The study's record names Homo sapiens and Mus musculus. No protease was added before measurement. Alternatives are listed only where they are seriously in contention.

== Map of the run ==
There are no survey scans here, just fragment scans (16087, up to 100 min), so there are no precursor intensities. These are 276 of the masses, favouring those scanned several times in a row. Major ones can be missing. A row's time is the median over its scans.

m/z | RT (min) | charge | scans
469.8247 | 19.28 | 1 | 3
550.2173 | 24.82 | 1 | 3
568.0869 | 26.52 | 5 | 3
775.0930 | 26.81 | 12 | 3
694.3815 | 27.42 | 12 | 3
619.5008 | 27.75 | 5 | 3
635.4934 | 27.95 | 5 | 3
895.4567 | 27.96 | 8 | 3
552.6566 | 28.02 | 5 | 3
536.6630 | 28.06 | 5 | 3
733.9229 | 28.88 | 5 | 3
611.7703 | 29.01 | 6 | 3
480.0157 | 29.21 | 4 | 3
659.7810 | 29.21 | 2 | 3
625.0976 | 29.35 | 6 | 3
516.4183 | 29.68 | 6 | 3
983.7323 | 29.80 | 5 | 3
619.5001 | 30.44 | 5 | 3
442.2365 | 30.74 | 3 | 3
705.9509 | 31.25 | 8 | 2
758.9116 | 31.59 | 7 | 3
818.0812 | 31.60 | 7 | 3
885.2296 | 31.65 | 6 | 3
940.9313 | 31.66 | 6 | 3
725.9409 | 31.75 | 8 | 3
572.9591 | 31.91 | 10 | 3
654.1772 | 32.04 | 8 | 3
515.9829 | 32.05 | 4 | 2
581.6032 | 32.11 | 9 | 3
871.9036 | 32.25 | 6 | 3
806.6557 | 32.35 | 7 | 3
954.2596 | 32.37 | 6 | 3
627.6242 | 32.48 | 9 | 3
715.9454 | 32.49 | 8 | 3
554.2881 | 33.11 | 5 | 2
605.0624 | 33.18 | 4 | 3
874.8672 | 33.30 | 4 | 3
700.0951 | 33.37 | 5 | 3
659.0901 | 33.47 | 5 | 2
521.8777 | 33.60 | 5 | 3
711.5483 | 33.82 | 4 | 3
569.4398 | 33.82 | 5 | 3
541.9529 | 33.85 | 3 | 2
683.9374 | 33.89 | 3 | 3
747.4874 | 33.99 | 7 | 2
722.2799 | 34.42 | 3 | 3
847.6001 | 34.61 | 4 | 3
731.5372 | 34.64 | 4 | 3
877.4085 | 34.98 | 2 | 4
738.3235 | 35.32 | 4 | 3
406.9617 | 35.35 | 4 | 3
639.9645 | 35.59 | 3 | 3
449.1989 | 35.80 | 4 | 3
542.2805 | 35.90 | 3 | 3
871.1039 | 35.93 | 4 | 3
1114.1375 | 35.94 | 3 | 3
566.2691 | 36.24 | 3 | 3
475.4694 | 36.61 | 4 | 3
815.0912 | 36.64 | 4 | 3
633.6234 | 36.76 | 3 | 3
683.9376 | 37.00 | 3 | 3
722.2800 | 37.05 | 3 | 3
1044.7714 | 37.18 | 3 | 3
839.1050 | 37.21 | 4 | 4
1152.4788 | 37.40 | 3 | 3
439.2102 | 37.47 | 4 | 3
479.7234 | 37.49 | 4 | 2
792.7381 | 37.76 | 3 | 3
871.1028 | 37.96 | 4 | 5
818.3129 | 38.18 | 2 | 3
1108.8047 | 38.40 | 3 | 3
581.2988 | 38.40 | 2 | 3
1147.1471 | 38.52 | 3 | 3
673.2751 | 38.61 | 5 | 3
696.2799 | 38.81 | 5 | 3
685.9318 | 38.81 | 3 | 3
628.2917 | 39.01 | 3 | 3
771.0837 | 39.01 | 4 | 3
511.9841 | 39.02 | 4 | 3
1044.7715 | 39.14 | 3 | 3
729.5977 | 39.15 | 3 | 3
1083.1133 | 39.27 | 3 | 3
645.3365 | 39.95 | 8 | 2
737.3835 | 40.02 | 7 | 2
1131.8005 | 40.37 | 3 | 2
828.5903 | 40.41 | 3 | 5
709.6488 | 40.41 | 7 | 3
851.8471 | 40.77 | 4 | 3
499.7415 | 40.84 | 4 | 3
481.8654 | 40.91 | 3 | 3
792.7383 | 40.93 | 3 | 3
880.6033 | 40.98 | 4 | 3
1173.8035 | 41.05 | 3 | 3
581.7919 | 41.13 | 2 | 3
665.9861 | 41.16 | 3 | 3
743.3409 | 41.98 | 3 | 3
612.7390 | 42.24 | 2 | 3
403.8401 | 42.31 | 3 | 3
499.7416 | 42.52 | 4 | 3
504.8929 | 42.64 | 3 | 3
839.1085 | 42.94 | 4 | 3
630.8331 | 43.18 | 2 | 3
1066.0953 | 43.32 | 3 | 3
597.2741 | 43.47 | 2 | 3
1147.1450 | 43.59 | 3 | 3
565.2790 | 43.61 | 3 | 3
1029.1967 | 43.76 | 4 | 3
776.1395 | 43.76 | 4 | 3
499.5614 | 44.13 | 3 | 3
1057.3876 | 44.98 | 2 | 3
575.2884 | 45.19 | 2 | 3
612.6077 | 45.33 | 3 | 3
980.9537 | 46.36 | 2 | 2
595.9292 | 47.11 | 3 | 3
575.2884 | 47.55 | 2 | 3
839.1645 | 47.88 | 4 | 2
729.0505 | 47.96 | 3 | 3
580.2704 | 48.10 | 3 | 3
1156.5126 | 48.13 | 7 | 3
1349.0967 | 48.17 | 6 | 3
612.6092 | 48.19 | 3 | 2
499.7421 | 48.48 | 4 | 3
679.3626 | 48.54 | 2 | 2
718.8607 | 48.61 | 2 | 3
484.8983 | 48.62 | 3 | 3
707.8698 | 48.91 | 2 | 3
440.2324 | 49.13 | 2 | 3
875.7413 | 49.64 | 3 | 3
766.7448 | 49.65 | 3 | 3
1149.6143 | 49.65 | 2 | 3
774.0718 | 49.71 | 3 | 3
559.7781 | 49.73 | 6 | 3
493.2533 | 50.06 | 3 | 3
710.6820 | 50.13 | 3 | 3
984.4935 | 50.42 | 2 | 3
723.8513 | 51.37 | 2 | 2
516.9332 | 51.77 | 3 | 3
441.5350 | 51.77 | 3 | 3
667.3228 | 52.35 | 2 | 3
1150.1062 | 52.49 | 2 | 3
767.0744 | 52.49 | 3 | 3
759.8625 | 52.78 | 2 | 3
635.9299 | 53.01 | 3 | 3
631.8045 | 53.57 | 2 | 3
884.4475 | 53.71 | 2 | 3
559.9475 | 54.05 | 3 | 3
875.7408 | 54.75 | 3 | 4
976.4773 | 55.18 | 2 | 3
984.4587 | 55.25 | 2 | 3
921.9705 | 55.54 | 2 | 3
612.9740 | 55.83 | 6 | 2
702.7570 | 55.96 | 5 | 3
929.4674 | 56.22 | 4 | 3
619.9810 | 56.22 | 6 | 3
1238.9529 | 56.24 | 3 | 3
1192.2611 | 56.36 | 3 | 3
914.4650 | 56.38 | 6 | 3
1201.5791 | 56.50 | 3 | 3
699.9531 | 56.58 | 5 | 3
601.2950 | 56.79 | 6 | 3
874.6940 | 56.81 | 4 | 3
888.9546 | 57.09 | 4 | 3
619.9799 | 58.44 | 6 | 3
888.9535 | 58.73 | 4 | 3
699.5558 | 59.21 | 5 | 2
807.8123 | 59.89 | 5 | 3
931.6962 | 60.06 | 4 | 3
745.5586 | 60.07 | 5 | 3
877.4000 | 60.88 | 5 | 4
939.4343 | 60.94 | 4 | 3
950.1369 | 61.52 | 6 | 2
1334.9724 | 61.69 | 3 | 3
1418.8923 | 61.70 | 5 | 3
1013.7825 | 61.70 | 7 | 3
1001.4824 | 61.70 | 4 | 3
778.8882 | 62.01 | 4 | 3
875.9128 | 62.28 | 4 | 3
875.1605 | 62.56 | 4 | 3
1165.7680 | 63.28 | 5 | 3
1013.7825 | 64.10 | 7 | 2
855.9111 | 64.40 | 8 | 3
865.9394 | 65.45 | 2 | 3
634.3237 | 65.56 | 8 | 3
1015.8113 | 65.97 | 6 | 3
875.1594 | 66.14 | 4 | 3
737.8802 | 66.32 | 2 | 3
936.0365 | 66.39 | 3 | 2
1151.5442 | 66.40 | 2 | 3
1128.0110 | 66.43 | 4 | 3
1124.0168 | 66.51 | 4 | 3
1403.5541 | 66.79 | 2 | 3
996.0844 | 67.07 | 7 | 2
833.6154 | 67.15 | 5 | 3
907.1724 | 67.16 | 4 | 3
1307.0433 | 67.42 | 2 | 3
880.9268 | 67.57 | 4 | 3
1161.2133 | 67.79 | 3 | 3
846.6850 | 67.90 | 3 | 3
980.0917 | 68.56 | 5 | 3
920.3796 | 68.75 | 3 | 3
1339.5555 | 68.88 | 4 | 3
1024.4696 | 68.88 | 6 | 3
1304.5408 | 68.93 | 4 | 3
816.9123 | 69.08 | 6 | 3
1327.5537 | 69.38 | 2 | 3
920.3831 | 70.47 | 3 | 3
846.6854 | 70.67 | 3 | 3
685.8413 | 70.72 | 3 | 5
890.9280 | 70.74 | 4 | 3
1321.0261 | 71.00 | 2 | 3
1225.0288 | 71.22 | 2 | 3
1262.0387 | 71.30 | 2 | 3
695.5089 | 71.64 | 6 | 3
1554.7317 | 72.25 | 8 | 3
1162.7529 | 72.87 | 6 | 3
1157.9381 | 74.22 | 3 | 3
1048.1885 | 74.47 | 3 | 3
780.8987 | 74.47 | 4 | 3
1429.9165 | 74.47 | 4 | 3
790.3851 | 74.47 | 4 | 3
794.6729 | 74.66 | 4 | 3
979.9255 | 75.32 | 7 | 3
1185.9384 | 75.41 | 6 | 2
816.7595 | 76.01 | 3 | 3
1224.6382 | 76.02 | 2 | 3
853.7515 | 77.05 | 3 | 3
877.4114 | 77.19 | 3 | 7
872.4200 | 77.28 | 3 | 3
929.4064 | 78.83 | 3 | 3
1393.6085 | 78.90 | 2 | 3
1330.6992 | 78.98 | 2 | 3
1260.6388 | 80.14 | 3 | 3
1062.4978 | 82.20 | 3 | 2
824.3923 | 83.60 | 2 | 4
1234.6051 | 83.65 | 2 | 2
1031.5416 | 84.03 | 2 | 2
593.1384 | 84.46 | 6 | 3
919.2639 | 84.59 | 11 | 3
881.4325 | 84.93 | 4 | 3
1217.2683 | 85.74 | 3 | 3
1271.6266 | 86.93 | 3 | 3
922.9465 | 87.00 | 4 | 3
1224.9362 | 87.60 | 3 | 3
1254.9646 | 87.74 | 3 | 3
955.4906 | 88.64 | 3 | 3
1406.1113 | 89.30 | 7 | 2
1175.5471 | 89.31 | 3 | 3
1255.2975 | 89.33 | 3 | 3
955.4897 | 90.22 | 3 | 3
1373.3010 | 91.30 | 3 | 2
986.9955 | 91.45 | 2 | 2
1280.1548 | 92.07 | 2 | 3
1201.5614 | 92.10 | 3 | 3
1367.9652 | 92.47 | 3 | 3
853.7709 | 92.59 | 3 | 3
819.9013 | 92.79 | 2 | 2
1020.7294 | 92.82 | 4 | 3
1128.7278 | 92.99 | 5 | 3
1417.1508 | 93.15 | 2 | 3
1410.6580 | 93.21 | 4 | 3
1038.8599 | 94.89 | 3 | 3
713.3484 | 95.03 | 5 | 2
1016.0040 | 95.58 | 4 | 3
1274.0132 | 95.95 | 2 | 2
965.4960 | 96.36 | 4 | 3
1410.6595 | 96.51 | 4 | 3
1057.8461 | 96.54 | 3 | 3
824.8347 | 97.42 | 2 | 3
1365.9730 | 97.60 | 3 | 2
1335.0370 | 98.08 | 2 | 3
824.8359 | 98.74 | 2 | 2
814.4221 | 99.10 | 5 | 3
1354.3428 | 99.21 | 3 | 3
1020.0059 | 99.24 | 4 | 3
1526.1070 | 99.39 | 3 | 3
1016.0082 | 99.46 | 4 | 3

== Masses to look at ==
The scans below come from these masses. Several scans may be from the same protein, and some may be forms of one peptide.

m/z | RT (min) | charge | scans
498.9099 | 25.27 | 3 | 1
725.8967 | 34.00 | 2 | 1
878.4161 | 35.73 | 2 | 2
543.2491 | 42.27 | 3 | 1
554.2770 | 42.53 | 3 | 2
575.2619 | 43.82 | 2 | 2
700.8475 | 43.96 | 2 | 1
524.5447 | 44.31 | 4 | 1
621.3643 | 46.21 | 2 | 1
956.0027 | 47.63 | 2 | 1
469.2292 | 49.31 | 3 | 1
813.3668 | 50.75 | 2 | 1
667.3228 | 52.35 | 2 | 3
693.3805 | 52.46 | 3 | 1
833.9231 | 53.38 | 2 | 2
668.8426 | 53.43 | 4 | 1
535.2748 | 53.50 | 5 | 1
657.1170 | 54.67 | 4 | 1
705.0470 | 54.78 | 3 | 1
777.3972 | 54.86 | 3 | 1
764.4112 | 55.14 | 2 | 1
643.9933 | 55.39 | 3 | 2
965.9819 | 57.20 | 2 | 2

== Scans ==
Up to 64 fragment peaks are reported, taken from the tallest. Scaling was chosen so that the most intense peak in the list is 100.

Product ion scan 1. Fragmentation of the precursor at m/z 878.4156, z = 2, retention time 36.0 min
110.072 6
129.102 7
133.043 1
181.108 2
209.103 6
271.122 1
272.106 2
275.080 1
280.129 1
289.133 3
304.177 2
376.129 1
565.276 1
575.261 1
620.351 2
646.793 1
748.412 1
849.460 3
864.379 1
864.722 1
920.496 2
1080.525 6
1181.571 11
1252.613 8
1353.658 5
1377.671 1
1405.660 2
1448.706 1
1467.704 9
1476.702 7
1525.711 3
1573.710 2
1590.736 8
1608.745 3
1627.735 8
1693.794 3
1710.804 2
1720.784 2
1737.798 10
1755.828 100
Peaks accounted for:
* 1755.828 = precursor
* 1181.571 = y10
* 1467.704 = y13
* 1252.613 = y11
* 1590.736 = b14
* 1627.735 = y14
* 1476.702 = b13
* 1080.525 = y9
* 1353.658 = y12
* 849.460 = y7
* 289.133 = b2
* 920.496 = y8
* 1405.660 = b12
* 1573.710 = b14-NH3
* 272.106 = b2-NH3
* 620.351 = y5
* 376.129 = C[Carbamidomethyl]NT internal
* 1377.671 = a12
* 271.122 = b2-H2O
* 646.793 = b11 2+
* 575.261 = b5
* 748.412 = y6
* 133.043 = imm. C(cam)
* 280.129 = y2
* 1448.706 = a13
Suggested sequence: KC[Carbamidomethyl]NTATC[Carbamidomethyl]ATQRLANF (almost certain)
Source protein: Islet amyloid polypeptide (Iapp, P12968, Mus musculus)

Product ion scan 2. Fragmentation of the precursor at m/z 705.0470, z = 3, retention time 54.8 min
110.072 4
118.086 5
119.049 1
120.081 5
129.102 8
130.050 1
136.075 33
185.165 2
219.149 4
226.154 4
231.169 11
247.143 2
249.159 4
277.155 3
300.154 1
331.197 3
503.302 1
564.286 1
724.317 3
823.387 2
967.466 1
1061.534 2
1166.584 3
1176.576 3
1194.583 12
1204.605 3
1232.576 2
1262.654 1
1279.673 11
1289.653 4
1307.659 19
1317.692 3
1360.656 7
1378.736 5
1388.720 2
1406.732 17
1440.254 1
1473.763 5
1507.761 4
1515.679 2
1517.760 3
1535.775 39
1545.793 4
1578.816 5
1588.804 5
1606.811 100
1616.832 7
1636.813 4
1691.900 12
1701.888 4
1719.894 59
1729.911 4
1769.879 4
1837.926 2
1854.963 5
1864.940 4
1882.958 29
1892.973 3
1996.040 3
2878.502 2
Peaks accounted for:
* 1606.811 = b14
* 1719.894 = b15
* 1535.775 = b13
* 136.075 = imm. Y
* 1882.958 = b16
* 1307.659 = b11
* 1406.732 = b12
* 1691.900 = a15
* 1194.583 = b10
* 1279.673 = a11
* 231.169 = y2
* 1578.816 = a14
* 118.086 = y1
* 1854.963 = a16
* 1378.736 = a12
* 1473.763 = y13
* 120.081 = imm. F
* 1588.804 = b14-H2O
* 219.149 = a2
* 110.072 = imm. H
* 1701.888 = b15-H2O
* 249.159 = LY-CO internal
* 1289.653 = b11-H2O
* 1864.940 = b16-H2O
* 1996.040 = b17
* 1166.584 = a10
* 277.155 = LY internal
* 1176.576 = b10-H2O
* 1517.760 = b13-H2O
* 1388.720 = b12-H2O
* 247.143 = b2
* 300.154 = VEA internal
Suggested sequence: FVKQHLC[Carbamidomethyl]GSHLVEALYLV (almost certain)
Source protein: Insulin-2 (Ins2, P01326, Mus musculus)

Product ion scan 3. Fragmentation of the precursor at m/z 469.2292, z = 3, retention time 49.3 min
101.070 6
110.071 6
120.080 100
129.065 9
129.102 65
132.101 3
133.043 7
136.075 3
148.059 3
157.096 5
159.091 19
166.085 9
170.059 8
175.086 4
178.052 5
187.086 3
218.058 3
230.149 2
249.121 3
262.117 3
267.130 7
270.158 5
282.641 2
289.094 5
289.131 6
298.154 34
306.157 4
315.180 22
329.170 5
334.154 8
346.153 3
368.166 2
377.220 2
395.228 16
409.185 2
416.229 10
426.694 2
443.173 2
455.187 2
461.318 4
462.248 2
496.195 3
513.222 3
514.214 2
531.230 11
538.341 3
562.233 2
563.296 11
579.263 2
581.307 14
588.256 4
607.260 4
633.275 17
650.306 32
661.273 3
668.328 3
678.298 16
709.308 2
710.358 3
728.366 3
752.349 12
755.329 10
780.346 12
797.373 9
Peaks accounted for:
* 120.080 = imm. F
* 650.306 = a6
* 315.180 = WK internal
* 159.091 = imm. W
* 678.298 = b6
* 395.228 = y3
* 581.307 = y4
* 563.296 = y4-H2O
* 531.230 = b5
* 416.229 = WKT internal
* 129.065 = b2
* 166.085 = y1
* 334.154 = FW internal
* 133.043 = imm. C(cam)
* 267.130 = y2
* 289.131 = C[Carbamidomethyl]K internal
* 101.070 = a2
* 289.094 = b3
* 306.157 = FW-CO internal
* 728.366 = y5
* 710.358 = y5-H2O
* 513.222 = b5-H2O
* 249.121 = y2-H2O
* 218.058 = GC[Carbamidomethyl] internal
* 346.153 = GC[Carbamidomethyl]K internal
* 661.273 = b6-NH3
* 262.117 = NF internal
* 514.214 = b5-NH3
* 462.248 = FWK internal
* 409.185 = NFF internal
* 282.641 = y4-NH3 2+
* 377.220 = y3-H2O
* 230.149 = KT internal
Suggested sequence: AGC[Carbamidomethyl]KNFFWKTF (almost certain)
Source protein: Somatostatin (Sst, P60041, Mus musculus)

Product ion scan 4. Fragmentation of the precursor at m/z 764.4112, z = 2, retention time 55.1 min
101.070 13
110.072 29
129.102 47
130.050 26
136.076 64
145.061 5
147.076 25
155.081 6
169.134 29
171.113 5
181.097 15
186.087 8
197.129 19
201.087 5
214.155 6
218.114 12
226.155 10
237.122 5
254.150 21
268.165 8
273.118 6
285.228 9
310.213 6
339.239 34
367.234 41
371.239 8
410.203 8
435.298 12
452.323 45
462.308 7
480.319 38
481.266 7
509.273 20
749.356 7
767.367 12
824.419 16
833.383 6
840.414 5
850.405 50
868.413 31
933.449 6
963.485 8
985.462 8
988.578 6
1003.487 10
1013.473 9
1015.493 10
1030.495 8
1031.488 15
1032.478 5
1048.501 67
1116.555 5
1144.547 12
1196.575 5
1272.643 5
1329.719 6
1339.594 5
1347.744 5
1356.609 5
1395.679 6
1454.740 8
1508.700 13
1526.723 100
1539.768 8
Peaks accounted for:
* 1048.501 = y10
* 136.076 = imm. Y
* 452.323 = a5
* 367.234 = b4
* 480.319 = b5
* 339.239 = a4
* 254.150 = GPV internal
* 509.273 = PPTNV internal
* 1031.488 = y10-NH3
* 181.097 = y1
* 268.165 = b3
* 1030.495 = y10-H2O
* 410.203 = PPTN internal
* 462.308 = b5-H2O
* 310.213 = PVL internal
* 988.578 = b10
* 933.449 = y9-H2O
* 1329.719 = b14-H2O
* 171.113 = b2
Suggested sequence: LGPVLPPTNVGSNTY-[Amidated] (highly likely)
Source protein: Islet amyloid polypeptide (Iapp, P12968, Mus musculus)

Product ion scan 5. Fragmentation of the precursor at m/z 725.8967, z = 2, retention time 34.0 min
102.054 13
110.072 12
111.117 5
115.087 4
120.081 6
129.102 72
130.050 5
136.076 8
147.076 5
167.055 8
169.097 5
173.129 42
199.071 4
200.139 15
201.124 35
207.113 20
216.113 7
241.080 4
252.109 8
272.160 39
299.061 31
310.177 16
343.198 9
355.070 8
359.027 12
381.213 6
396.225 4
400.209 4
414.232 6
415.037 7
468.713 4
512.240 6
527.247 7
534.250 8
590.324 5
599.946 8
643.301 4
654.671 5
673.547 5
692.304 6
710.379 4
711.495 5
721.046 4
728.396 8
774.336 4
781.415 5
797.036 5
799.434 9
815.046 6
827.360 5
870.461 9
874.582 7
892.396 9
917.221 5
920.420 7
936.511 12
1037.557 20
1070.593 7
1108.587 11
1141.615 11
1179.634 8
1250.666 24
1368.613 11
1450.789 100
Peaks accounted for:
* 1450.789 = precursor
* 173.129 = a2
* 272.160 = b3
* 201.124 = b2
* 1250.666 = y12
* 1037.557 = y9
* 310.177 = y2
* 102.054 = imm. E
* 936.511 = y8
* 1108.587 = y10
* 1141.615 = b12
* 343.198 = b4
* 1179.634 = y11
* 136.076 = imm. Y
* 1070.593 = b11
* 381.213 = y3
* 414.232 = b5
* 590.324 = y11 2+
* 396.225 = b5-H2O
Suggested sequence: SLAAATGKQELAKY (almost certain)
Source protein: Somatostatin (Sst, P60041, Mus musculus)

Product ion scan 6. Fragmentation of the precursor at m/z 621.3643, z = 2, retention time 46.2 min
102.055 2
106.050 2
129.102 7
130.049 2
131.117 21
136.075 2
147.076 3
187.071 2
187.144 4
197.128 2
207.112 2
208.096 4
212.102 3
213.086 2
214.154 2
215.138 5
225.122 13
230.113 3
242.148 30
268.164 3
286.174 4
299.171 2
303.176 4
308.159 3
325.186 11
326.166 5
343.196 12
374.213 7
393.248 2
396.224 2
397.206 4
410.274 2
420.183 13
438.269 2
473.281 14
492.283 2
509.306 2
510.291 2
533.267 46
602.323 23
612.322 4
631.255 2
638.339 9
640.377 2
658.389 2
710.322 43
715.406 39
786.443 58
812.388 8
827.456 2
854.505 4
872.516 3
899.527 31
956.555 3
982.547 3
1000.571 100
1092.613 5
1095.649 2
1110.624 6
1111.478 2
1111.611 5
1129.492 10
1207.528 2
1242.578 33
Peaks accounted for:
* 1000.571 = y9
* 786.443 = y7
* 715.406 = y6
* 899.527 = y8
* 242.148 = b2
* 602.323 = y5
* 473.281 = y4
* 225.122 = b2-NH3
* 343.196 = b3
* 325.186 = b3-H2O
* 374.213 = y3
* 1110.624 = y10-H2O
* 1111.611 = y10-NH3
* 215.138 = TL internal
* 326.166 = b3-NH3
* 303.176 = y2
* 286.174 = TLA internal
* 187.144 = TL-CO internal
* 147.076 = y1
* 230.113 = QT internal
* 212.102 = QT-H2O internal
* 268.164 = TLA-H2O internal
* 510.291 = b5-NH3
* 197.128 = TL-H2O internal
* 438.269 = b4-H2O
* 102.055 = imm. E
* 509.306 = b5-H2O
* 1095.649 = b10
* 214.154 = a2
* 130.049 = y1-NH3
Suggested sequence: LQTLALEVARQ (almost certain)
Source protein: Insulin-1 (Ins1, P01325, Mus musculus)

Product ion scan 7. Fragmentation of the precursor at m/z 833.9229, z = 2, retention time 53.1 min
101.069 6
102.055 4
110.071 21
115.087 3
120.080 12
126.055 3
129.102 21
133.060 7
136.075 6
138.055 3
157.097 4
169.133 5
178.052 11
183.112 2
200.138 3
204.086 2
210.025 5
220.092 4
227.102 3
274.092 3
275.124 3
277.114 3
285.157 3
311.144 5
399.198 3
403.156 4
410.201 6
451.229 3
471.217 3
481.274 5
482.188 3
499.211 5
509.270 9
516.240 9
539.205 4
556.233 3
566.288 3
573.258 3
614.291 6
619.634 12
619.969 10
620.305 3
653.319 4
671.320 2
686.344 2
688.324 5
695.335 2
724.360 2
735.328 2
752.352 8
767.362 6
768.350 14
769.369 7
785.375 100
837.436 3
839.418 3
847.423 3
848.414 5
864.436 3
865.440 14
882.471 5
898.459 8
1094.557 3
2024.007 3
Peaks accounted for:
* 785.375 = y8
* 129.102 = VG-CO internal
* 768.350 = y8-NH3
* 865.440 = b9-NH3
* 516.240 = b5
* 509.270 = PPTNV internal
* 752.352 = b8-NH3
* 898.459 = y9
* 133.060 = y1
* 767.362 = y8-H2O
* 410.201 = PPTN internal
* 882.471 = b9
* 499.211 = b5-NH3
* 688.324 = y7
* 220.092 = y2
* 157.097 = VG internal
* 403.156 = b4
* 566.288 = PPTNVG internal
* 277.114 = y3
* 556.233 = b6-NH3
* 573.258 = b6
* 285.157 = NLG internal
* 399.198 = NNLG internal
Suggested sequence: SSNNLGPVLPPTNVGSN (almost certain)
Source protein: Islet amyloid polypeptide (Iapp, P12968, Mus musculus)

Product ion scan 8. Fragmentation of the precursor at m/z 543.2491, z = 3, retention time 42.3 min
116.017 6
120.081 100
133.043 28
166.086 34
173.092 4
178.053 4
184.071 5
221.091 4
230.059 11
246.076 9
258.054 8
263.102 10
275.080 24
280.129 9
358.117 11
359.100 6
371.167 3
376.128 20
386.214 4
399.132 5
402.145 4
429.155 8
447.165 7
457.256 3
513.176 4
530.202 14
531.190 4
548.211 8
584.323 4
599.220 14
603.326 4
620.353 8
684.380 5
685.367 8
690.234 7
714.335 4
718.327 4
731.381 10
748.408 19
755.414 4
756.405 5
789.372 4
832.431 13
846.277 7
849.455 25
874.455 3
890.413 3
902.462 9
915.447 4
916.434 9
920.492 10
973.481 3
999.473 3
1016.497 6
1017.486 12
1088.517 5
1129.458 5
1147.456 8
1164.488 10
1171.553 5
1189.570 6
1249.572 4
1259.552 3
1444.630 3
Against scan 1, this peptide measures about 128.09 Da lighter. Recurring here: scan 1's y2, y5, y6, y7 and y8. Moved by the same mass: scan 1's b5 to 447.165 (b4 here).
Peaks accounted for:
* 120.081 = imm. F
* 166.086 = y1
* 133.043 = a1
* 849.455 = y7
* 275.080 = b2
* 376.128 = b3
* 748.408 = y6
* 530.202 = b5-H2O
* 832.431 = y7-NH3
* 358.117 = b3-H2O
* 263.102 = y2-NH3
* 731.381 = y6-NH3
* 920.492 = y8
* 1164.488 = b10
* 280.129 = y2
* 258.054 = b2-NH3
* 1147.456 = b10-NH3
* 429.155 = b4-H2O
* 620.353 = y5
* 548.211 = b5
* 690.234 = b6-H2O
* 447.165 = b4
* 359.100 = b3-NH3
* 531.190 = b5-NH3
* 386.214 = TQR internal
* 173.092 = TA internal
* 603.326 = y5-NH3
* 1444.630 = b13-H2O
* 1259.552 = b11-H2O
Suggested sequence: C[Carbamidomethyl]NTATC[Carbamidomethyl]ATQRLANF (almost certain)
Source protein: Islet amyloid polypeptide (Iapp, P12968, Mus musculus)

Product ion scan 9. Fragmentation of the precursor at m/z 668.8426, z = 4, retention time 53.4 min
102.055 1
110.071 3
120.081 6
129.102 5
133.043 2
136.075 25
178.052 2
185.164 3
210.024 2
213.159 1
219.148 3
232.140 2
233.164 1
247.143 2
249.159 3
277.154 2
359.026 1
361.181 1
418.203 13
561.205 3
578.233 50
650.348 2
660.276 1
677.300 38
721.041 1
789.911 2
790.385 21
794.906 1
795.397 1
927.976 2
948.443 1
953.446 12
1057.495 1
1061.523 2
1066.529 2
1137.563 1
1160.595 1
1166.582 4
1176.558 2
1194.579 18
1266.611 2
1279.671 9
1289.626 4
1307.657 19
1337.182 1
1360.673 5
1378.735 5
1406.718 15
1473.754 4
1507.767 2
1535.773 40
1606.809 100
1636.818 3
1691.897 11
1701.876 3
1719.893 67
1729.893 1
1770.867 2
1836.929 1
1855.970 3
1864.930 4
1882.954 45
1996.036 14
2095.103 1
Relative to scan 2, the neutral mass is about 559.22 Da heavier. Shared peaks include scan 2's b10, b11, b12, b13, b14, b15, b16 and b17. Moved by the same mass: that scan's y1 to 677.300 (y6 here), y2 to 790.385 (y7 here).
Peaks accounted for:
* 1606.809 = b14
* 1719.893 = b15
* 578.233 = y5
* 1882.954 = b16
* 1535.773 = b13
* 677.300 = y6
* 136.075 = imm. Y
* 790.385 = y7
* 1307.657 = b11
* 1194.579 = b10
* 1406.718 = b12
* 1996.036 = b17
* 418.203 = y4
* 953.446 = y8
* 1691.897 = a15
* 1279.671 = a11
* 120.081 = imm. F
* 1378.735 = a12
* 1166.582 = a10
* 1864.930 = b16-H2O
* 110.071 = imm. H
* 219.148 = a2
* 561.205 = y5-NH3
* 1701.876 = b15-H2O
* 185.164 = LV-CO internal
* 249.159 = LY-CO internal
* 133.043 = imm. C(cam)
* 1507.767 = a13
* 232.140 = y2
* 277.154 = LY internal
* 1066.529 = y9
* 1266.611 = y11
* 1176.558 = b10-H2O
* 247.143 = b2
* 102.055 = imm. E
* 1137.563 = y10
* 213.159 = LV internal
* 660.276 = y6-NH3
* 361.181 = y3
* 795.397 = b14-NH3 2+
* 794.906 = b14-H2O 2+
* 2095.103 = b18
Suggested sequence: FVKQHLC[Carbamidomethyl]GSHLVEALYLVC[Carbamidomethyl]GERG (almost certain)
Source protein: Insulin-2 (Ins2, P01326, Mus musculus)

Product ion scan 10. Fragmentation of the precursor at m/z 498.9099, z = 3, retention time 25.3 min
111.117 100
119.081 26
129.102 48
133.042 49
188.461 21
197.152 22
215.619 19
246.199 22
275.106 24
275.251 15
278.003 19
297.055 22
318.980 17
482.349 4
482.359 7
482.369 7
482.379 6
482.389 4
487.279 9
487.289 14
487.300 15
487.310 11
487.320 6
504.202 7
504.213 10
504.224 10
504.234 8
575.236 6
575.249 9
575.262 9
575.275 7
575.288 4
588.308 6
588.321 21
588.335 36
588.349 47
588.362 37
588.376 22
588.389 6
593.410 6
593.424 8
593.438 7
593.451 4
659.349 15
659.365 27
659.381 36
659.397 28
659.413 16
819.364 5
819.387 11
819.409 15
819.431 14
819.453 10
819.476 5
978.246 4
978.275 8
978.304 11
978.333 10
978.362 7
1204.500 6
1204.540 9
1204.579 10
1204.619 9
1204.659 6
Compared with scan 1, this peptide measures about 261.11 Da lighter. The peaks in common include scan 1's b5. Shifted by that mass: that scan's y6 to 487.300 (y4 here), y7 to 588.349 (y5 here), y8 to 659.381 (y6 here), y9 to 819.409 (y7 here).
Peaks accounted for:
* 133.042 = imm. C(cam)
* 588.349 = y5
* 659.381 = y6
* 819.409 = y7
* 487.300 = y4
* 504.224 = b4
* 575.262 = b5
Suggested sequence: KC[Carbamidomethyl]NTATC[Carbamidomethyl]ATQRLA (highly likely)
Source protein: Islet amyloid polypeptide (Iapp, P12968, Mus musculus)

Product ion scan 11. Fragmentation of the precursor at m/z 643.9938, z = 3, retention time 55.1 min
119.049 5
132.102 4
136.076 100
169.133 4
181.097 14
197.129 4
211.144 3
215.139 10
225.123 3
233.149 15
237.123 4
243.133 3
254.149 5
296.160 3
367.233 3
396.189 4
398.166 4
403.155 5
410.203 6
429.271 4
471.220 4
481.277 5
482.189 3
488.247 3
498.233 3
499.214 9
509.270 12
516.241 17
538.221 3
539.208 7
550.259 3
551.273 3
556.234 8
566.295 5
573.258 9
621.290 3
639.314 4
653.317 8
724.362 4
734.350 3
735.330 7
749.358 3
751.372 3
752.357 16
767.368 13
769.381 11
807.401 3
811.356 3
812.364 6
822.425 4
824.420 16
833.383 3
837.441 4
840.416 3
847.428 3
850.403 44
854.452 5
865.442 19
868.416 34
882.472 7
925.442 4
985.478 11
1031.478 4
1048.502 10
Relative to scan 4, the neutral mass is about 402.15 Da heavier. Shared peaks include that scan's y1 and y10. Moved by the same mass: scan 4's b2 to 573.258 (b6 here), b4 to 769.381 (b8 here), b5 to 882.472 (b9 here).
Peaks accounted for:
* 136.076 = imm. Y
* 865.442 = b9-NH3
* 516.241 = b5
* 752.357 = b8-NH3
* 181.097 = y1
* 509.270 = PPTNV internal
* 769.381 = b8
* 1048.502 = y10
* 499.214 = b5-NH3
* 573.258 = b6
* 556.234 = b6-NH3
* 882.472 = b9
* 735.330 = y7-H2O
* 410.203 = PPTN internal
* 403.155 = b4
* 254.149 = GPV internal
* 566.295 = PPTNVG internal
* 639.314 = y6
* 197.129 = PV internal
* 1031.478 = y10-NH3
* 169.133 = PV-CO internal
* 396.189 = y3
* 751.372 = b8-H2O
* 211.144 = LP internal
* 488.247 = a5
* 367.233 = LGPV internal
* 621.290 = y6-H2O
* 296.160 = PPT internal
* 498.233 = b5-H2O
Suggested sequence: SSNNLGPVLPPTNVGSNTY-[Amidated] (highly likely)
Source protein: Islet amyloid polypeptide (Iapp, P12968, Mus musculus)

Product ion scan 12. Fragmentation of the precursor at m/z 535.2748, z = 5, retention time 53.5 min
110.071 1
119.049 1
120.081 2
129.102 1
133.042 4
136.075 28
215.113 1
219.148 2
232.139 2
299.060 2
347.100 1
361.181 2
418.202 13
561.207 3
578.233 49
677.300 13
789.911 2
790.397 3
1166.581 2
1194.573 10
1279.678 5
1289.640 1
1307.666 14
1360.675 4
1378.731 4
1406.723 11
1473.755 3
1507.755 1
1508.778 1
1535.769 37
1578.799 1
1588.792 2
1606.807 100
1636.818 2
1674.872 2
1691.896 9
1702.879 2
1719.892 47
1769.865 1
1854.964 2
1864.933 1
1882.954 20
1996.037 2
The same neutral mass as scan 9, at another charge and at about the same time. The peaks in common include that scan's b15, b16, b17, y2, y3, y4, y5 and y6.
Peaks accounted for:
* 1606.807 = b14
* 578.233 = y5
* 1719.892 = b15
* 1535.769 = b13
* 136.075 = imm. Y
* 1882.954 = b16
* 1307.666 = b11
* 677.300 = y6
* 418.202 = y4
* 1406.723 = b12
* 1194.573 = b10
* 1691.896 = a15
* 1378.731 = a12
* 133.042 = imm. C(cam)
* 561.207 = y5-NH3
* 1854.964 = a16
* 1588.792 = b14-H2O
* 120.081 = imm. F
* 232.139 = y2
* 219.148 = a2
* 1996.037 = b17
* 1166.581 = a10
* 361.181 = y3
* 1864.933 = b16-H2O
* 215.113 = y2-NH3
* 1289.640 = b11-H2O
* 110.071 = imm. H
* 347.100 = C[Carbamidomethyl]GE internal
Suggested sequence: FVKQHLC[Carbamidomethyl]GSHLVEALYLVC[Carbamidomethyl]GERG (almost certain)
Source protein: Insulin-2 (Ins2, P01326, Mus musculus)

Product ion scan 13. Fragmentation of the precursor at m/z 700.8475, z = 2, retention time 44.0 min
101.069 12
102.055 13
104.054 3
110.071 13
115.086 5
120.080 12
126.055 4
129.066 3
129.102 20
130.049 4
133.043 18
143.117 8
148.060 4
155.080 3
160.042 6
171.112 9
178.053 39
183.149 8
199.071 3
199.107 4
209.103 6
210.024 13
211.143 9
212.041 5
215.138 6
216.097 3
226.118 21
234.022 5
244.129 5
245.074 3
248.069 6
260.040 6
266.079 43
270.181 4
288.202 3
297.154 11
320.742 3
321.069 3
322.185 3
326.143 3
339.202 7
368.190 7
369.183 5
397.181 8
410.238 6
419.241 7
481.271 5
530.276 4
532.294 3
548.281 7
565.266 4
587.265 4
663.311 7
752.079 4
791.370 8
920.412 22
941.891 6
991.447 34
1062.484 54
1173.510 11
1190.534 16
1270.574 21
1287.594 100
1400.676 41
Peaks accounted for:
* 1287.594 = y11
* 1062.484 = y9
* 1400.676 = precursor
* 991.447 = y8
* 920.412 = y7
* 1270.574 = y11-NH3
* 226.118 = PQ internal
* 1190.534 = y10
* 102.055 = imm. E
* 101.069 = imm. Q
* 297.154 = PQA internal
* 1173.510 = y10-NH3
* 211.143 = b2
* 183.149 = a2
* 791.370 = y6
* 368.190 = PQAA internal
* 663.311 = y5
* 419.241 = y3
* 548.281 = y4
* 339.202 = b3
* 410.238 = b4
* 481.271 = b5
* 587.265 = y10-NH3 2+
* 530.276 = y4-H2O
* 288.202 = y2
* 104.054 = imm. M
* 245.074 = DE internal
Suggested sequence: LPQAAEQDEMRL (almost certain)
Source protein: Somatostatin (Sst, P60041, Mus musculus)

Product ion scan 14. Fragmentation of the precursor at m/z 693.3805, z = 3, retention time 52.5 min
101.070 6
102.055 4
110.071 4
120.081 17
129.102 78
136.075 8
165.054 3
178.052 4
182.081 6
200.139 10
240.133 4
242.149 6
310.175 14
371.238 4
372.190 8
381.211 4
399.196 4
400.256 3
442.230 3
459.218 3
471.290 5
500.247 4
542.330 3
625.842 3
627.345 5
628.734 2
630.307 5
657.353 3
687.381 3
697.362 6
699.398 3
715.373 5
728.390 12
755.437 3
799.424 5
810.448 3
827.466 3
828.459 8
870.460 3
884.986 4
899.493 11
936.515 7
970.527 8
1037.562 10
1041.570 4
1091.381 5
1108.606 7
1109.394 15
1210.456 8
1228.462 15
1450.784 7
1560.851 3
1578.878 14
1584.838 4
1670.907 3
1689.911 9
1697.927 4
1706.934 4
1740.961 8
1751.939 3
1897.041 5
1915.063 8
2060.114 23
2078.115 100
Against scan 5, the neutral mass is about 627.34 Da heavier. The peaks in common include that scan's y2, y3, y8, y9 and y10. Shifted by that mass: that scan's b2 to 828.459 (b7 here), b3 to 899.493 (b8 here), b4 to 970.527 (b9 here), b5 to 1041.570 (b10 here), b11 to 1697.927 (b16 here).
Peaks accounted for:
* 2078.115 = precursor
* 120.081 = imm. F
* 310.175 = y2
* 1578.878 = y15
* 728.390 = b14 2+
* 899.493 = b8
* 1037.562 = y9
* 1689.911 = y16-NH3
* 970.527 = b9
* 372.190 = b3
* 828.459 = b7
* 136.075 = imm. Y
* 1450.784 = y14
* 1108.606 = y10
* 936.515 = y8
* 101.070 = imm. Q
* 182.081 = y1
* 697.362 = b6-H2O
* 1897.041 = b18
* 715.373 = b6
* 1041.570 = b10
* 1584.838 = b15
* 500.247 = b4
* 381.211 = y3
* 1697.927 = b16
* 1706.934 = y16
* 102.055 = imm. E
* 884.986 = b17 2+
* 1751.939 = b17-NH3
* 442.230 = QELA internal
* 1560.851 = y15-H2O
* 687.381 = precursor-H2O 3+
* 625.842 = y12 2+
* 810.448 = b7-H2O
* 400.256 = KSLA internal
Suggested sequence: [Gln->pyro-Glu]-QFLQKSLAAATGKQELAKY (almost certain)
Source protein: Somatostatin (Sst, P60041, Mus musculus)

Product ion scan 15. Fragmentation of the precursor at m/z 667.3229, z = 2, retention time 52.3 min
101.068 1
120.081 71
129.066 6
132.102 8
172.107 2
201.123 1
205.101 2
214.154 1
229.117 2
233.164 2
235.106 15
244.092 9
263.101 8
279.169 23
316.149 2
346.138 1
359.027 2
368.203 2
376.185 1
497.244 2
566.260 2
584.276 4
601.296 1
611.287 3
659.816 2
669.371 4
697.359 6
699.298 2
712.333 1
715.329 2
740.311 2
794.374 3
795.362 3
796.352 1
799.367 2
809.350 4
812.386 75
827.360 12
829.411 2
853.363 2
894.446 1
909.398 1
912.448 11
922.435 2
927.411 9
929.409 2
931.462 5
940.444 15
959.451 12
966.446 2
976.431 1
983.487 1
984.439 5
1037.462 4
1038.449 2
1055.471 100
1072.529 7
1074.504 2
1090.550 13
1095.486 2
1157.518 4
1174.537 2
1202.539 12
Peaks accounted for:
* 1055.471 = b10
* 120.081 = imm. F
* 279.169 = y2
* 235.106 = DF-CO internal
* 940.444 = b9
* 1090.550 = y9
* 1202.539 = b11
* 827.360 = b8
* 912.448 = a9
* 244.092 = b3
* 263.101 = DF internal
* 132.102 = y1
* 1072.529 = y9-H2O
* 129.066 = b2
* 697.359 = PNRESL internal
* 1037.462 = b10-H2O
* 584.276 = PNRES internal
* 809.350 = b8-H2O
* 611.287 = b6
* 368.203 = PNR internal
* 1038.449 = b10-NH3
* 1174.537 = a11
* 922.435 = b9-H2O
* 229.117 = LD internal
* 497.244 = PNRE internal
* 316.149 = SLD internal
* 799.367 = a8
* 376.185 = y3-H2O
* 201.123 = SL internal
Suggested sequence: AGDPNRESLDFL (almost certain)
Source protein: Islet amyloid polypeptide (Iapp, P12968, Mus musculus)

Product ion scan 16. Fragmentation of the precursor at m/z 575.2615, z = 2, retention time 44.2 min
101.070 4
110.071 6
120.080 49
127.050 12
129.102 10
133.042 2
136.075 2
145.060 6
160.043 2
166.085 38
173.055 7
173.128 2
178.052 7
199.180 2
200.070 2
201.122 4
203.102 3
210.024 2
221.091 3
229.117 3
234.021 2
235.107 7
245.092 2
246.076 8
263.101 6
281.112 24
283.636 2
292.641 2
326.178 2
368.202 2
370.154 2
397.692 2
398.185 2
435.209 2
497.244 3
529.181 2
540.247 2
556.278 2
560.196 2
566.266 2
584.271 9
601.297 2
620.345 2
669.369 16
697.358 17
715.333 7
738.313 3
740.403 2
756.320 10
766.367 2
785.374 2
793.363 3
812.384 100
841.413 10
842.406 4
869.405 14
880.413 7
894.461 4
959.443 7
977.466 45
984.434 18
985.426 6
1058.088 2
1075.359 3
Peaks accounted for:
* 120.080 = imm. F
* 977.466 = y8
* 166.085 = y1
* 281.112 = y2
* 984.434 = b9
* 697.358 = PNRESL internal
* 869.405 = b8
* 841.413 = a8
* 756.320 = b7
* 880.413 = y7
* 173.055 = b2
* 959.443 = y8-H2O
* 263.101 = y2-H2O
* 145.060 = a2
* 201.122 = SL internal
* 229.117 = LD internal
* 738.313 = b7-H2O
* 497.244 = PNRE internal
* 435.209 = b8 2+
* 368.202 = PNR internal
* 766.367 = y6
* 173.128 = SL-CO internal
* 540.247 = b5
* 370.154 = b7-NH3 2+
Suggested sequence: GDPNRESLDF (almost certain)
Source protein: Islet amyloid polypeptide (Iapp, P12968, Mus musculus)

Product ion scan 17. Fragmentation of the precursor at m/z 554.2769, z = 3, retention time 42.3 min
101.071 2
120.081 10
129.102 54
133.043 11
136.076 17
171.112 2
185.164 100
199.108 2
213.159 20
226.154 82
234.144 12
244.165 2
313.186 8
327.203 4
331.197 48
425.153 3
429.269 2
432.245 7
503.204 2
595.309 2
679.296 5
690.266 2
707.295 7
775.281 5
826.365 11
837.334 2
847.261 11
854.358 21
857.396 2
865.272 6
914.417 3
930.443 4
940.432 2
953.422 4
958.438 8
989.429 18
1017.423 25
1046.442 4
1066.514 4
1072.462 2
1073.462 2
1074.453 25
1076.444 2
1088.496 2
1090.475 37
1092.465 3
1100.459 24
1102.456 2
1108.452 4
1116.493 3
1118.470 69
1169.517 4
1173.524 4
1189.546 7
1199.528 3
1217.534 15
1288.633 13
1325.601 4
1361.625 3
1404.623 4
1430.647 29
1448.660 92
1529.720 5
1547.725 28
Peaks accounted for:
* 185.164 = a2
* 1448.660 = y12
* 226.154 = PK internal
* 331.197 = y3
* 1430.647 = y12-H2O
* 1547.725 = y13
* 213.159 = b2
* 136.076 = imm. Y
* 1288.633 = y11
* 234.144 = y2
* 133.043 = imm. C(cam)
* 120.081 = imm. F
* 313.186 = y3-H2O
* 432.245 = y4
* 1529.720 = y13-H2O
* 327.203 = TPK internal
* 1066.514 = b9
* 199.108 = TP internal
* 503.204 = C[Carbamidomethyl]GER internal
* 595.309 = y5
* 171.112 = TP-CO internal
Suggested sequence: LVC[Carbamidomethyl]GERGFFYTPKS (almost certain)
Source protein: Insulin-1 (Ins1, P01325, Mus musculus)

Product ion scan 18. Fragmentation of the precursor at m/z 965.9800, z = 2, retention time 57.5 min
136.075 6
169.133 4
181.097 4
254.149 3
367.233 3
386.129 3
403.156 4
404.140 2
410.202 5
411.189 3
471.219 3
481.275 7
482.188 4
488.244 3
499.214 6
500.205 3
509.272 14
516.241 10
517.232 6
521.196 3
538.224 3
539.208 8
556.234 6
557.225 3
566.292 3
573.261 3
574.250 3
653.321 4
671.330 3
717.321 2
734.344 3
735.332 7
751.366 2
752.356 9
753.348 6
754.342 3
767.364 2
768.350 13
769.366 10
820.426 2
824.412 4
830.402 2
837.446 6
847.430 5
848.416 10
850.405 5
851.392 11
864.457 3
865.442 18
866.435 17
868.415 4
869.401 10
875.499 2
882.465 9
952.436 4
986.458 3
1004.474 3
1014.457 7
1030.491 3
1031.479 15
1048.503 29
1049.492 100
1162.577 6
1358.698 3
Relative to scan 11, the neutral mass is about 0.99 Da heavier. Recurring here: scan 11's b4, b5, b6 and b9. Shifted by that mass: that scan's y10 to 1049.492.
Peaks accounted for:
* 1049.492 = y10
* 865.442 = b9-NH3
* 1031.479 = y10-H2O
* 509.272 = PPTNV internal
* 516.241 = b5
* 882.465 = b9
* 752.356 = b8-NH3
* 136.075 = imm. Y
* 1162.577 = y11
* 499.214 = b5-NH3
* 556.234 = b6-NH3
* 410.202 = PPTN internal
* 403.156 = b4
* 952.436 = y9
* 566.292 = PPTNVG internal
* 573.261 = b6
* 254.149 = GPV internal
* 754.342 = y7
* 1358.698 = y13
* 864.457 = b9-H2O
* 488.244 = a5
* 386.129 = b4-NH3
* 367.233 = LGPV internal
* 751.366 = b8-H2O
Suggested sequence: SSNNLGPVLPPTNVGSNTY (highly likely)
Source protein: Islet amyloid polypeptide (Iapp, P12968, Mus musculus)

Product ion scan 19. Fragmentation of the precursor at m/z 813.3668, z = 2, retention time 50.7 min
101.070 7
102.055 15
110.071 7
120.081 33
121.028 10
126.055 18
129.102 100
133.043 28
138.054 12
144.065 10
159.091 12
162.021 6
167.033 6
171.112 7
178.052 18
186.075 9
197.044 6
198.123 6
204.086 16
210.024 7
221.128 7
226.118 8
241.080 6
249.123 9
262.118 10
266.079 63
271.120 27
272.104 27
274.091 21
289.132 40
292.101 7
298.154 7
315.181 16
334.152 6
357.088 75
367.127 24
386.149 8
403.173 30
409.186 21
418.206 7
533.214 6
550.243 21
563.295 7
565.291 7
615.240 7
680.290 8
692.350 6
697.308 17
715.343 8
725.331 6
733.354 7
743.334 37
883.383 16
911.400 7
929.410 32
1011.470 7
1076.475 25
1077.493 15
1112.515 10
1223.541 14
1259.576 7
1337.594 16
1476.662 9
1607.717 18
Peaks accounted for:
* 266.079 = y2
* 289.132 = b2
* 743.334 = y6
* 120.081 = imm. F
* 929.410 = y7
* 403.173 = b3
* 133.043 = a1
* 272.104 = b2-NH3
* 271.120 = b2-H2O
* 1076.475 = y8
* 367.127 = y3
* 550.243 = b4
* 409.186 = NFF internal
* 697.308 = b5
* 883.383 = b6
* 315.181 = WK internal
* 1337.594 = y10
* 1223.541 = y9
* 159.091 = imm. W
* 262.118 = NF internal
* 1112.515 = b8
* 249.123 = TF internal
* 386.149 = b3-NH3
* 715.343 = b11-H2O 2+
* 680.290 = b5-NH3
* 615.240 = y5
* 733.354 = y11 2+
* 221.128 = TF-CO internal
* 1011.470 = b7
* 1259.576 = b9
* 911.400 = y7-H2O
* 563.295 = FWKT internal
* 334.152 = FW internal
* 725.331 = y6-H2O
* 533.214 = b4-NH3
Suggested sequence: C[Carbamidomethyl]KNFFWKTFTSC[Carbamidomethyl] (almost certain)
Source protein: Somatostatin (Sst, P60041, Mus musculus)

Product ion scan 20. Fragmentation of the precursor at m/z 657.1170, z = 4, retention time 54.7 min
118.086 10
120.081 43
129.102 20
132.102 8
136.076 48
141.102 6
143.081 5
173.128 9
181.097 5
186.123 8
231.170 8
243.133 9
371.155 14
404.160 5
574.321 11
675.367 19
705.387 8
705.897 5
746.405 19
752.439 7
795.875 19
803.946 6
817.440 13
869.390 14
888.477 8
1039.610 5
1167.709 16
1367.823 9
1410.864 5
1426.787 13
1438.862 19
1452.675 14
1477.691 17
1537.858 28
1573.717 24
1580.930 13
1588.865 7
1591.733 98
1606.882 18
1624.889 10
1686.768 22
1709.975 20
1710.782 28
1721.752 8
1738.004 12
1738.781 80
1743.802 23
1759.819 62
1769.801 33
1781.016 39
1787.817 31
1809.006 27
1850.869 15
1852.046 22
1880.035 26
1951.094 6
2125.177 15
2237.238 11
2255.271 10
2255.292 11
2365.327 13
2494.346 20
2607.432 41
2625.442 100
Peaks accounted for:
* 2625.442 = precursor
* 120.081 = imm. F
* 1781.016 = a16
* 1537.858 = b13
* 1809.006 = b16
* 1880.035 = b17
* 1852.046 = a17
* 2494.346 = b23
* 746.405 = y7
* 675.367 = y6
* 1606.882 = b14-H2O
* 371.155 = b4
* 2365.327 = b22
* 817.440 = y8
* 2237.238 = b21
* 2255.292 = y20
* 574.321 = y5
* 1624.889 = b14
* 243.133 = y2-H2O
* 705.387 = b12 2+
* 132.102 = y1
* 888.477 = y9
* 752.439 = y20 3+
* 1951.094 = b18
* 141.102 = a2
* 803.946 = b14-H2O 2+
Suggested sequence: APSDPRLRQFLQKSLAAATGKQEL (almost certain)
Source protein: Somatostatin (Sst, P60041, Mus musculus)

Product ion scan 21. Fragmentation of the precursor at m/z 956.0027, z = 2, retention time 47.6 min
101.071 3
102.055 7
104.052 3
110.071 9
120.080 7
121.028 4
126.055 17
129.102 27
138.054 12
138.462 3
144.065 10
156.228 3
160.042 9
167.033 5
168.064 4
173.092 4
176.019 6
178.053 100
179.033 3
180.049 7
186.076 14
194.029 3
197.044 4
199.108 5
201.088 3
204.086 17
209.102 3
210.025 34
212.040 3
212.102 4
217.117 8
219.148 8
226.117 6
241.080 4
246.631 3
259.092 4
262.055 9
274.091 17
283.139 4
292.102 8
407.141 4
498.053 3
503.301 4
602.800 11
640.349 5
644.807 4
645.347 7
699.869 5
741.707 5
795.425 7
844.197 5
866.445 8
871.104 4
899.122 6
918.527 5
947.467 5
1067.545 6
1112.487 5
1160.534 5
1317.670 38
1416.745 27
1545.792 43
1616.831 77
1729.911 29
Peaks accounted for:
* 1616.831 = b14
* 1545.792 = b13
* 1317.670 = b11
* 1729.911 = b15
* 1416.745 = b12
* 602.800 = b10 2+
* 110.071 = imm. H
* 219.148 = a2
* 102.055 = imm. E
* 120.080 = imm. F
* 1067.545 = b9
* 640.349 = b5
* 947.467 = precursor-NH3 2+
* 699.869 = b12-H2O 2+
* 503.301 = b4
* 101.071 = imm. Q
Suggested sequence: FVKQHLC[Carbamidomethyl]GPHLVEALY (highly likely)
Source protein: Insulin-1 (Ins1, P01325, Mus musculus)

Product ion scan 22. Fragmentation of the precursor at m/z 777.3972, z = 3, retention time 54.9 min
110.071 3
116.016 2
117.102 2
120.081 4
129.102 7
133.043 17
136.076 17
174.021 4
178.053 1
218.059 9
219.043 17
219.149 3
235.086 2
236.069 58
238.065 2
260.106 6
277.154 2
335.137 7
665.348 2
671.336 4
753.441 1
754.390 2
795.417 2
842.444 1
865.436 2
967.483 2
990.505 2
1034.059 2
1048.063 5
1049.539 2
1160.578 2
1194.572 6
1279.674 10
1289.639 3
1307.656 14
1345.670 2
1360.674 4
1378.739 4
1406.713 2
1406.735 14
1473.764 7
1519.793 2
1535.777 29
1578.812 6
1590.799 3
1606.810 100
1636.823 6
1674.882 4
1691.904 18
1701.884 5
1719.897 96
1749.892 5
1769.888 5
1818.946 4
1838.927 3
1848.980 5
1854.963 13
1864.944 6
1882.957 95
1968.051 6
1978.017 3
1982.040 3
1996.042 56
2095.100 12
Compared with scan 2, the neutral mass is about 217.05 Da heavier. Recurring here: scan 2's b10, b11, b12, b13, b14, b15, b16 and b17. Moved by the same mass: that scan's y1 to 335.137 (y3 here).
Peaks accounted for:
* 1606.810 = b14
* 1719.897 = b15
* 1882.957 = b16
* 236.069 = y2
* 1996.042 = b17
* 1535.777 = b13
* 1691.904 = a15
* 133.043 = imm. C(cam)
* 136.076 = imm. Y
* 1307.656 = b11
* 1406.735 = b12
* 1854.963 = a16
* 2095.100 = b18
* 1279.674 = a11
* 218.059 = y2-H2O
* 335.137 = y3
* 1864.944 = b16-H2O
* 1194.572 = b10
* 260.106 = VC[Carbamidomethyl] internal
* 1968.051 = a17
* 1578.812 = a14
* 1701.884 = b15-H2O
* 1048.063 = b18 2+
* 1378.739 = a12
* 120.081 = imm. F
* 1360.674 = y12
* 1289.639 = b11-H2O
* 1978.017 = b17-H2O
* 219.149 = a2
* 110.071 = imm. H
* 277.154 = LY internal
* 753.441 = b6
Suggested sequence: FVKQHLC[Carbamidomethyl]GSHLVEALYLVC[Carbamidomethyl]G (almost certain)
Source protein: Insulin-2 (Ins2, P01326, Mus musculus)

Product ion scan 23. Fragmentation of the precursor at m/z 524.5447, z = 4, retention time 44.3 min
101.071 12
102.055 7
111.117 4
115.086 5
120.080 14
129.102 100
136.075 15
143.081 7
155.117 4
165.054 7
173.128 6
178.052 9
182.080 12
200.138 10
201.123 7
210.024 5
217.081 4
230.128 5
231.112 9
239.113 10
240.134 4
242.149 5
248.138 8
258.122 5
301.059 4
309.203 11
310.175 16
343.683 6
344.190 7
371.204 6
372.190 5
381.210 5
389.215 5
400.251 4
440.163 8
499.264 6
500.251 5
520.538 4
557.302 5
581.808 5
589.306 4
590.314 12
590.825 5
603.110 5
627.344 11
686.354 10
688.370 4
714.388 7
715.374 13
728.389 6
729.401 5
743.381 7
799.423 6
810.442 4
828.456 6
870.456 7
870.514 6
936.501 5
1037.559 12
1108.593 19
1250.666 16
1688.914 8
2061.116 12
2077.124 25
Compared with scan 14, this peptide measures about 17.03 Da heavier. Recurring here: that scan's y1, y2, y3, y8, y9 and y10. Shifted by that mass: scan 14's b3 to 389.215.
Peaks accounted for:
* 1108.593 = y10
* 310.175 = y2
* 1250.666 = y12
* 136.075 = imm. Y
* 120.080 = imm. F
* 715.374 = b6-NH3
* 182.080 = y1
* 101.071 = a1
* 590.314 = y11 2+
* 1037.559 = y9
* 1688.914 = y16-H2O
* 248.138 = a2
* 102.055 = imm. E
* 344.190 = QKS internal
* 714.388 = b6-H2O
* 371.204 = b3-H2O
* 499.264 = b4-H2O
* 828.456 = b7-NH3
* 728.389 = b14-NH3 2+
* 258.122 = b2-H2O
* 372.190 = b3-NH3
* 581.808 = y11-NH3 2+
* 381.210 = y3
* 936.501 = y8
* 389.215 = b3
* 500.251 = b4-NH3
* 400.251 = KSLA internal
Suggested sequence: QFLQKSLAAATGKQELAKY (almost certain)
Source protein: Somatostatin (Sst, P60041, Mus musculus)

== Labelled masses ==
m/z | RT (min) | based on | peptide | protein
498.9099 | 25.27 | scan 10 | KC[Carbamidomethyl]NTATC[Carbamidomethyl]ATQRLA | Iapp
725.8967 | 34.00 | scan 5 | SLAAATGKQELAKY | Sst
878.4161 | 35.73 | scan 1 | KC[Carbamidomethyl]NTATC[Carbamidomethyl]ATQRLANF | Iapp
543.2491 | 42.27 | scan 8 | C[Carbamidomethyl]NTATC[Carbamidomethyl]ATQRLANF | Iapp
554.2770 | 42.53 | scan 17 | LVC[Carbamidomethyl]GERGFFYTPKS | Ins1
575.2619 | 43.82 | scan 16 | GDPNRESLDF | Iapp
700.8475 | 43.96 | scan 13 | LPQAAEQDEMRL | Sst
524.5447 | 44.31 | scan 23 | QFLQKSLAAATGKQELAKY | Sst
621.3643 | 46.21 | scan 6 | LQTLALEVARQ | Ins1
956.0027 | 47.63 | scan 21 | FVKQHLC[Carbamidomethyl]GPHLVEALY | Ins1
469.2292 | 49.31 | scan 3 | AGC[Carbamidomethyl]KNFFWKTF | Sst
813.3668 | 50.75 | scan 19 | C[Carbamidomethyl]KNFFWKTFTSC[Carbamidomethyl] | Sst
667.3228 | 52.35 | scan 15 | AGDPNRESLDFL | Iapp
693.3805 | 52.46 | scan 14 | [Gln->pyro-Glu]-QFLQKSLAAATGKQELAKY | Sst
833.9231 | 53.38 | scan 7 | SSNNLGPVLPPTNVGSN | Iapp
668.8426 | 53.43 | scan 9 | FVKQHLC[Carbamidomethyl]GSHLVEALYLVC[Carbamidomethyl]GERG | Ins2
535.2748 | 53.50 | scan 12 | FVKQHLC[Carbamidomethyl]GSHLVEALYLVC[Carbamidomethyl]GERG | Ins2
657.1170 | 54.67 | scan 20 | APSDPRLRQFLQKSLAAATGKQEL | Sst
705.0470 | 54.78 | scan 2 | FVKQHLC[Carbamidomethyl]GSHLVEALYLV | Ins2
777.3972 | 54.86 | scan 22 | FVKQHLC[Carbamidomethyl]GSHLVEALYLVC[Carbamidomethyl]G | Ins2
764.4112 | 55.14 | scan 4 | LGPVLPPTNVGSNTY-[Amidated] | Iapp
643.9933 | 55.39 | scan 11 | SSNNLGPVLPPTNVGSNTY-[Amidated] | Iapp
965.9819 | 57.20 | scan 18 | SSNNLGPVLPPTNVGSNTY | Iapp

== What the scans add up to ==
- Scans 1, 4, 7, 8, 10, 11, 15, 16 and 18: 8 peptides of Islet amyloid polypeptide (Iapp, P12968, Mus musculus). These scans cover residues 38-52, 56-74 and 80-91 of its 93 residues.
- Scans 2, 9, 12 and 22: 3 peptides of Insulin-2 (Ins2, P01326, Mus musculus). These scans cover residues 25-47 of its 110 residues.
- Scans 3, 5, 13, 14, 19, 20 and 23: 6 peptides of Somatostatin (Sst, P60041, Mus musculus). These scans cover residues 25-51, 73-84 and 103-116 of its 116 residues.
- Scans 6, 17 and 21: 3 peptides of Insulin-1 (Ins1, P01325, Mus musculus). These scans cover residues 25-54 and 75-85 of its 108 residues.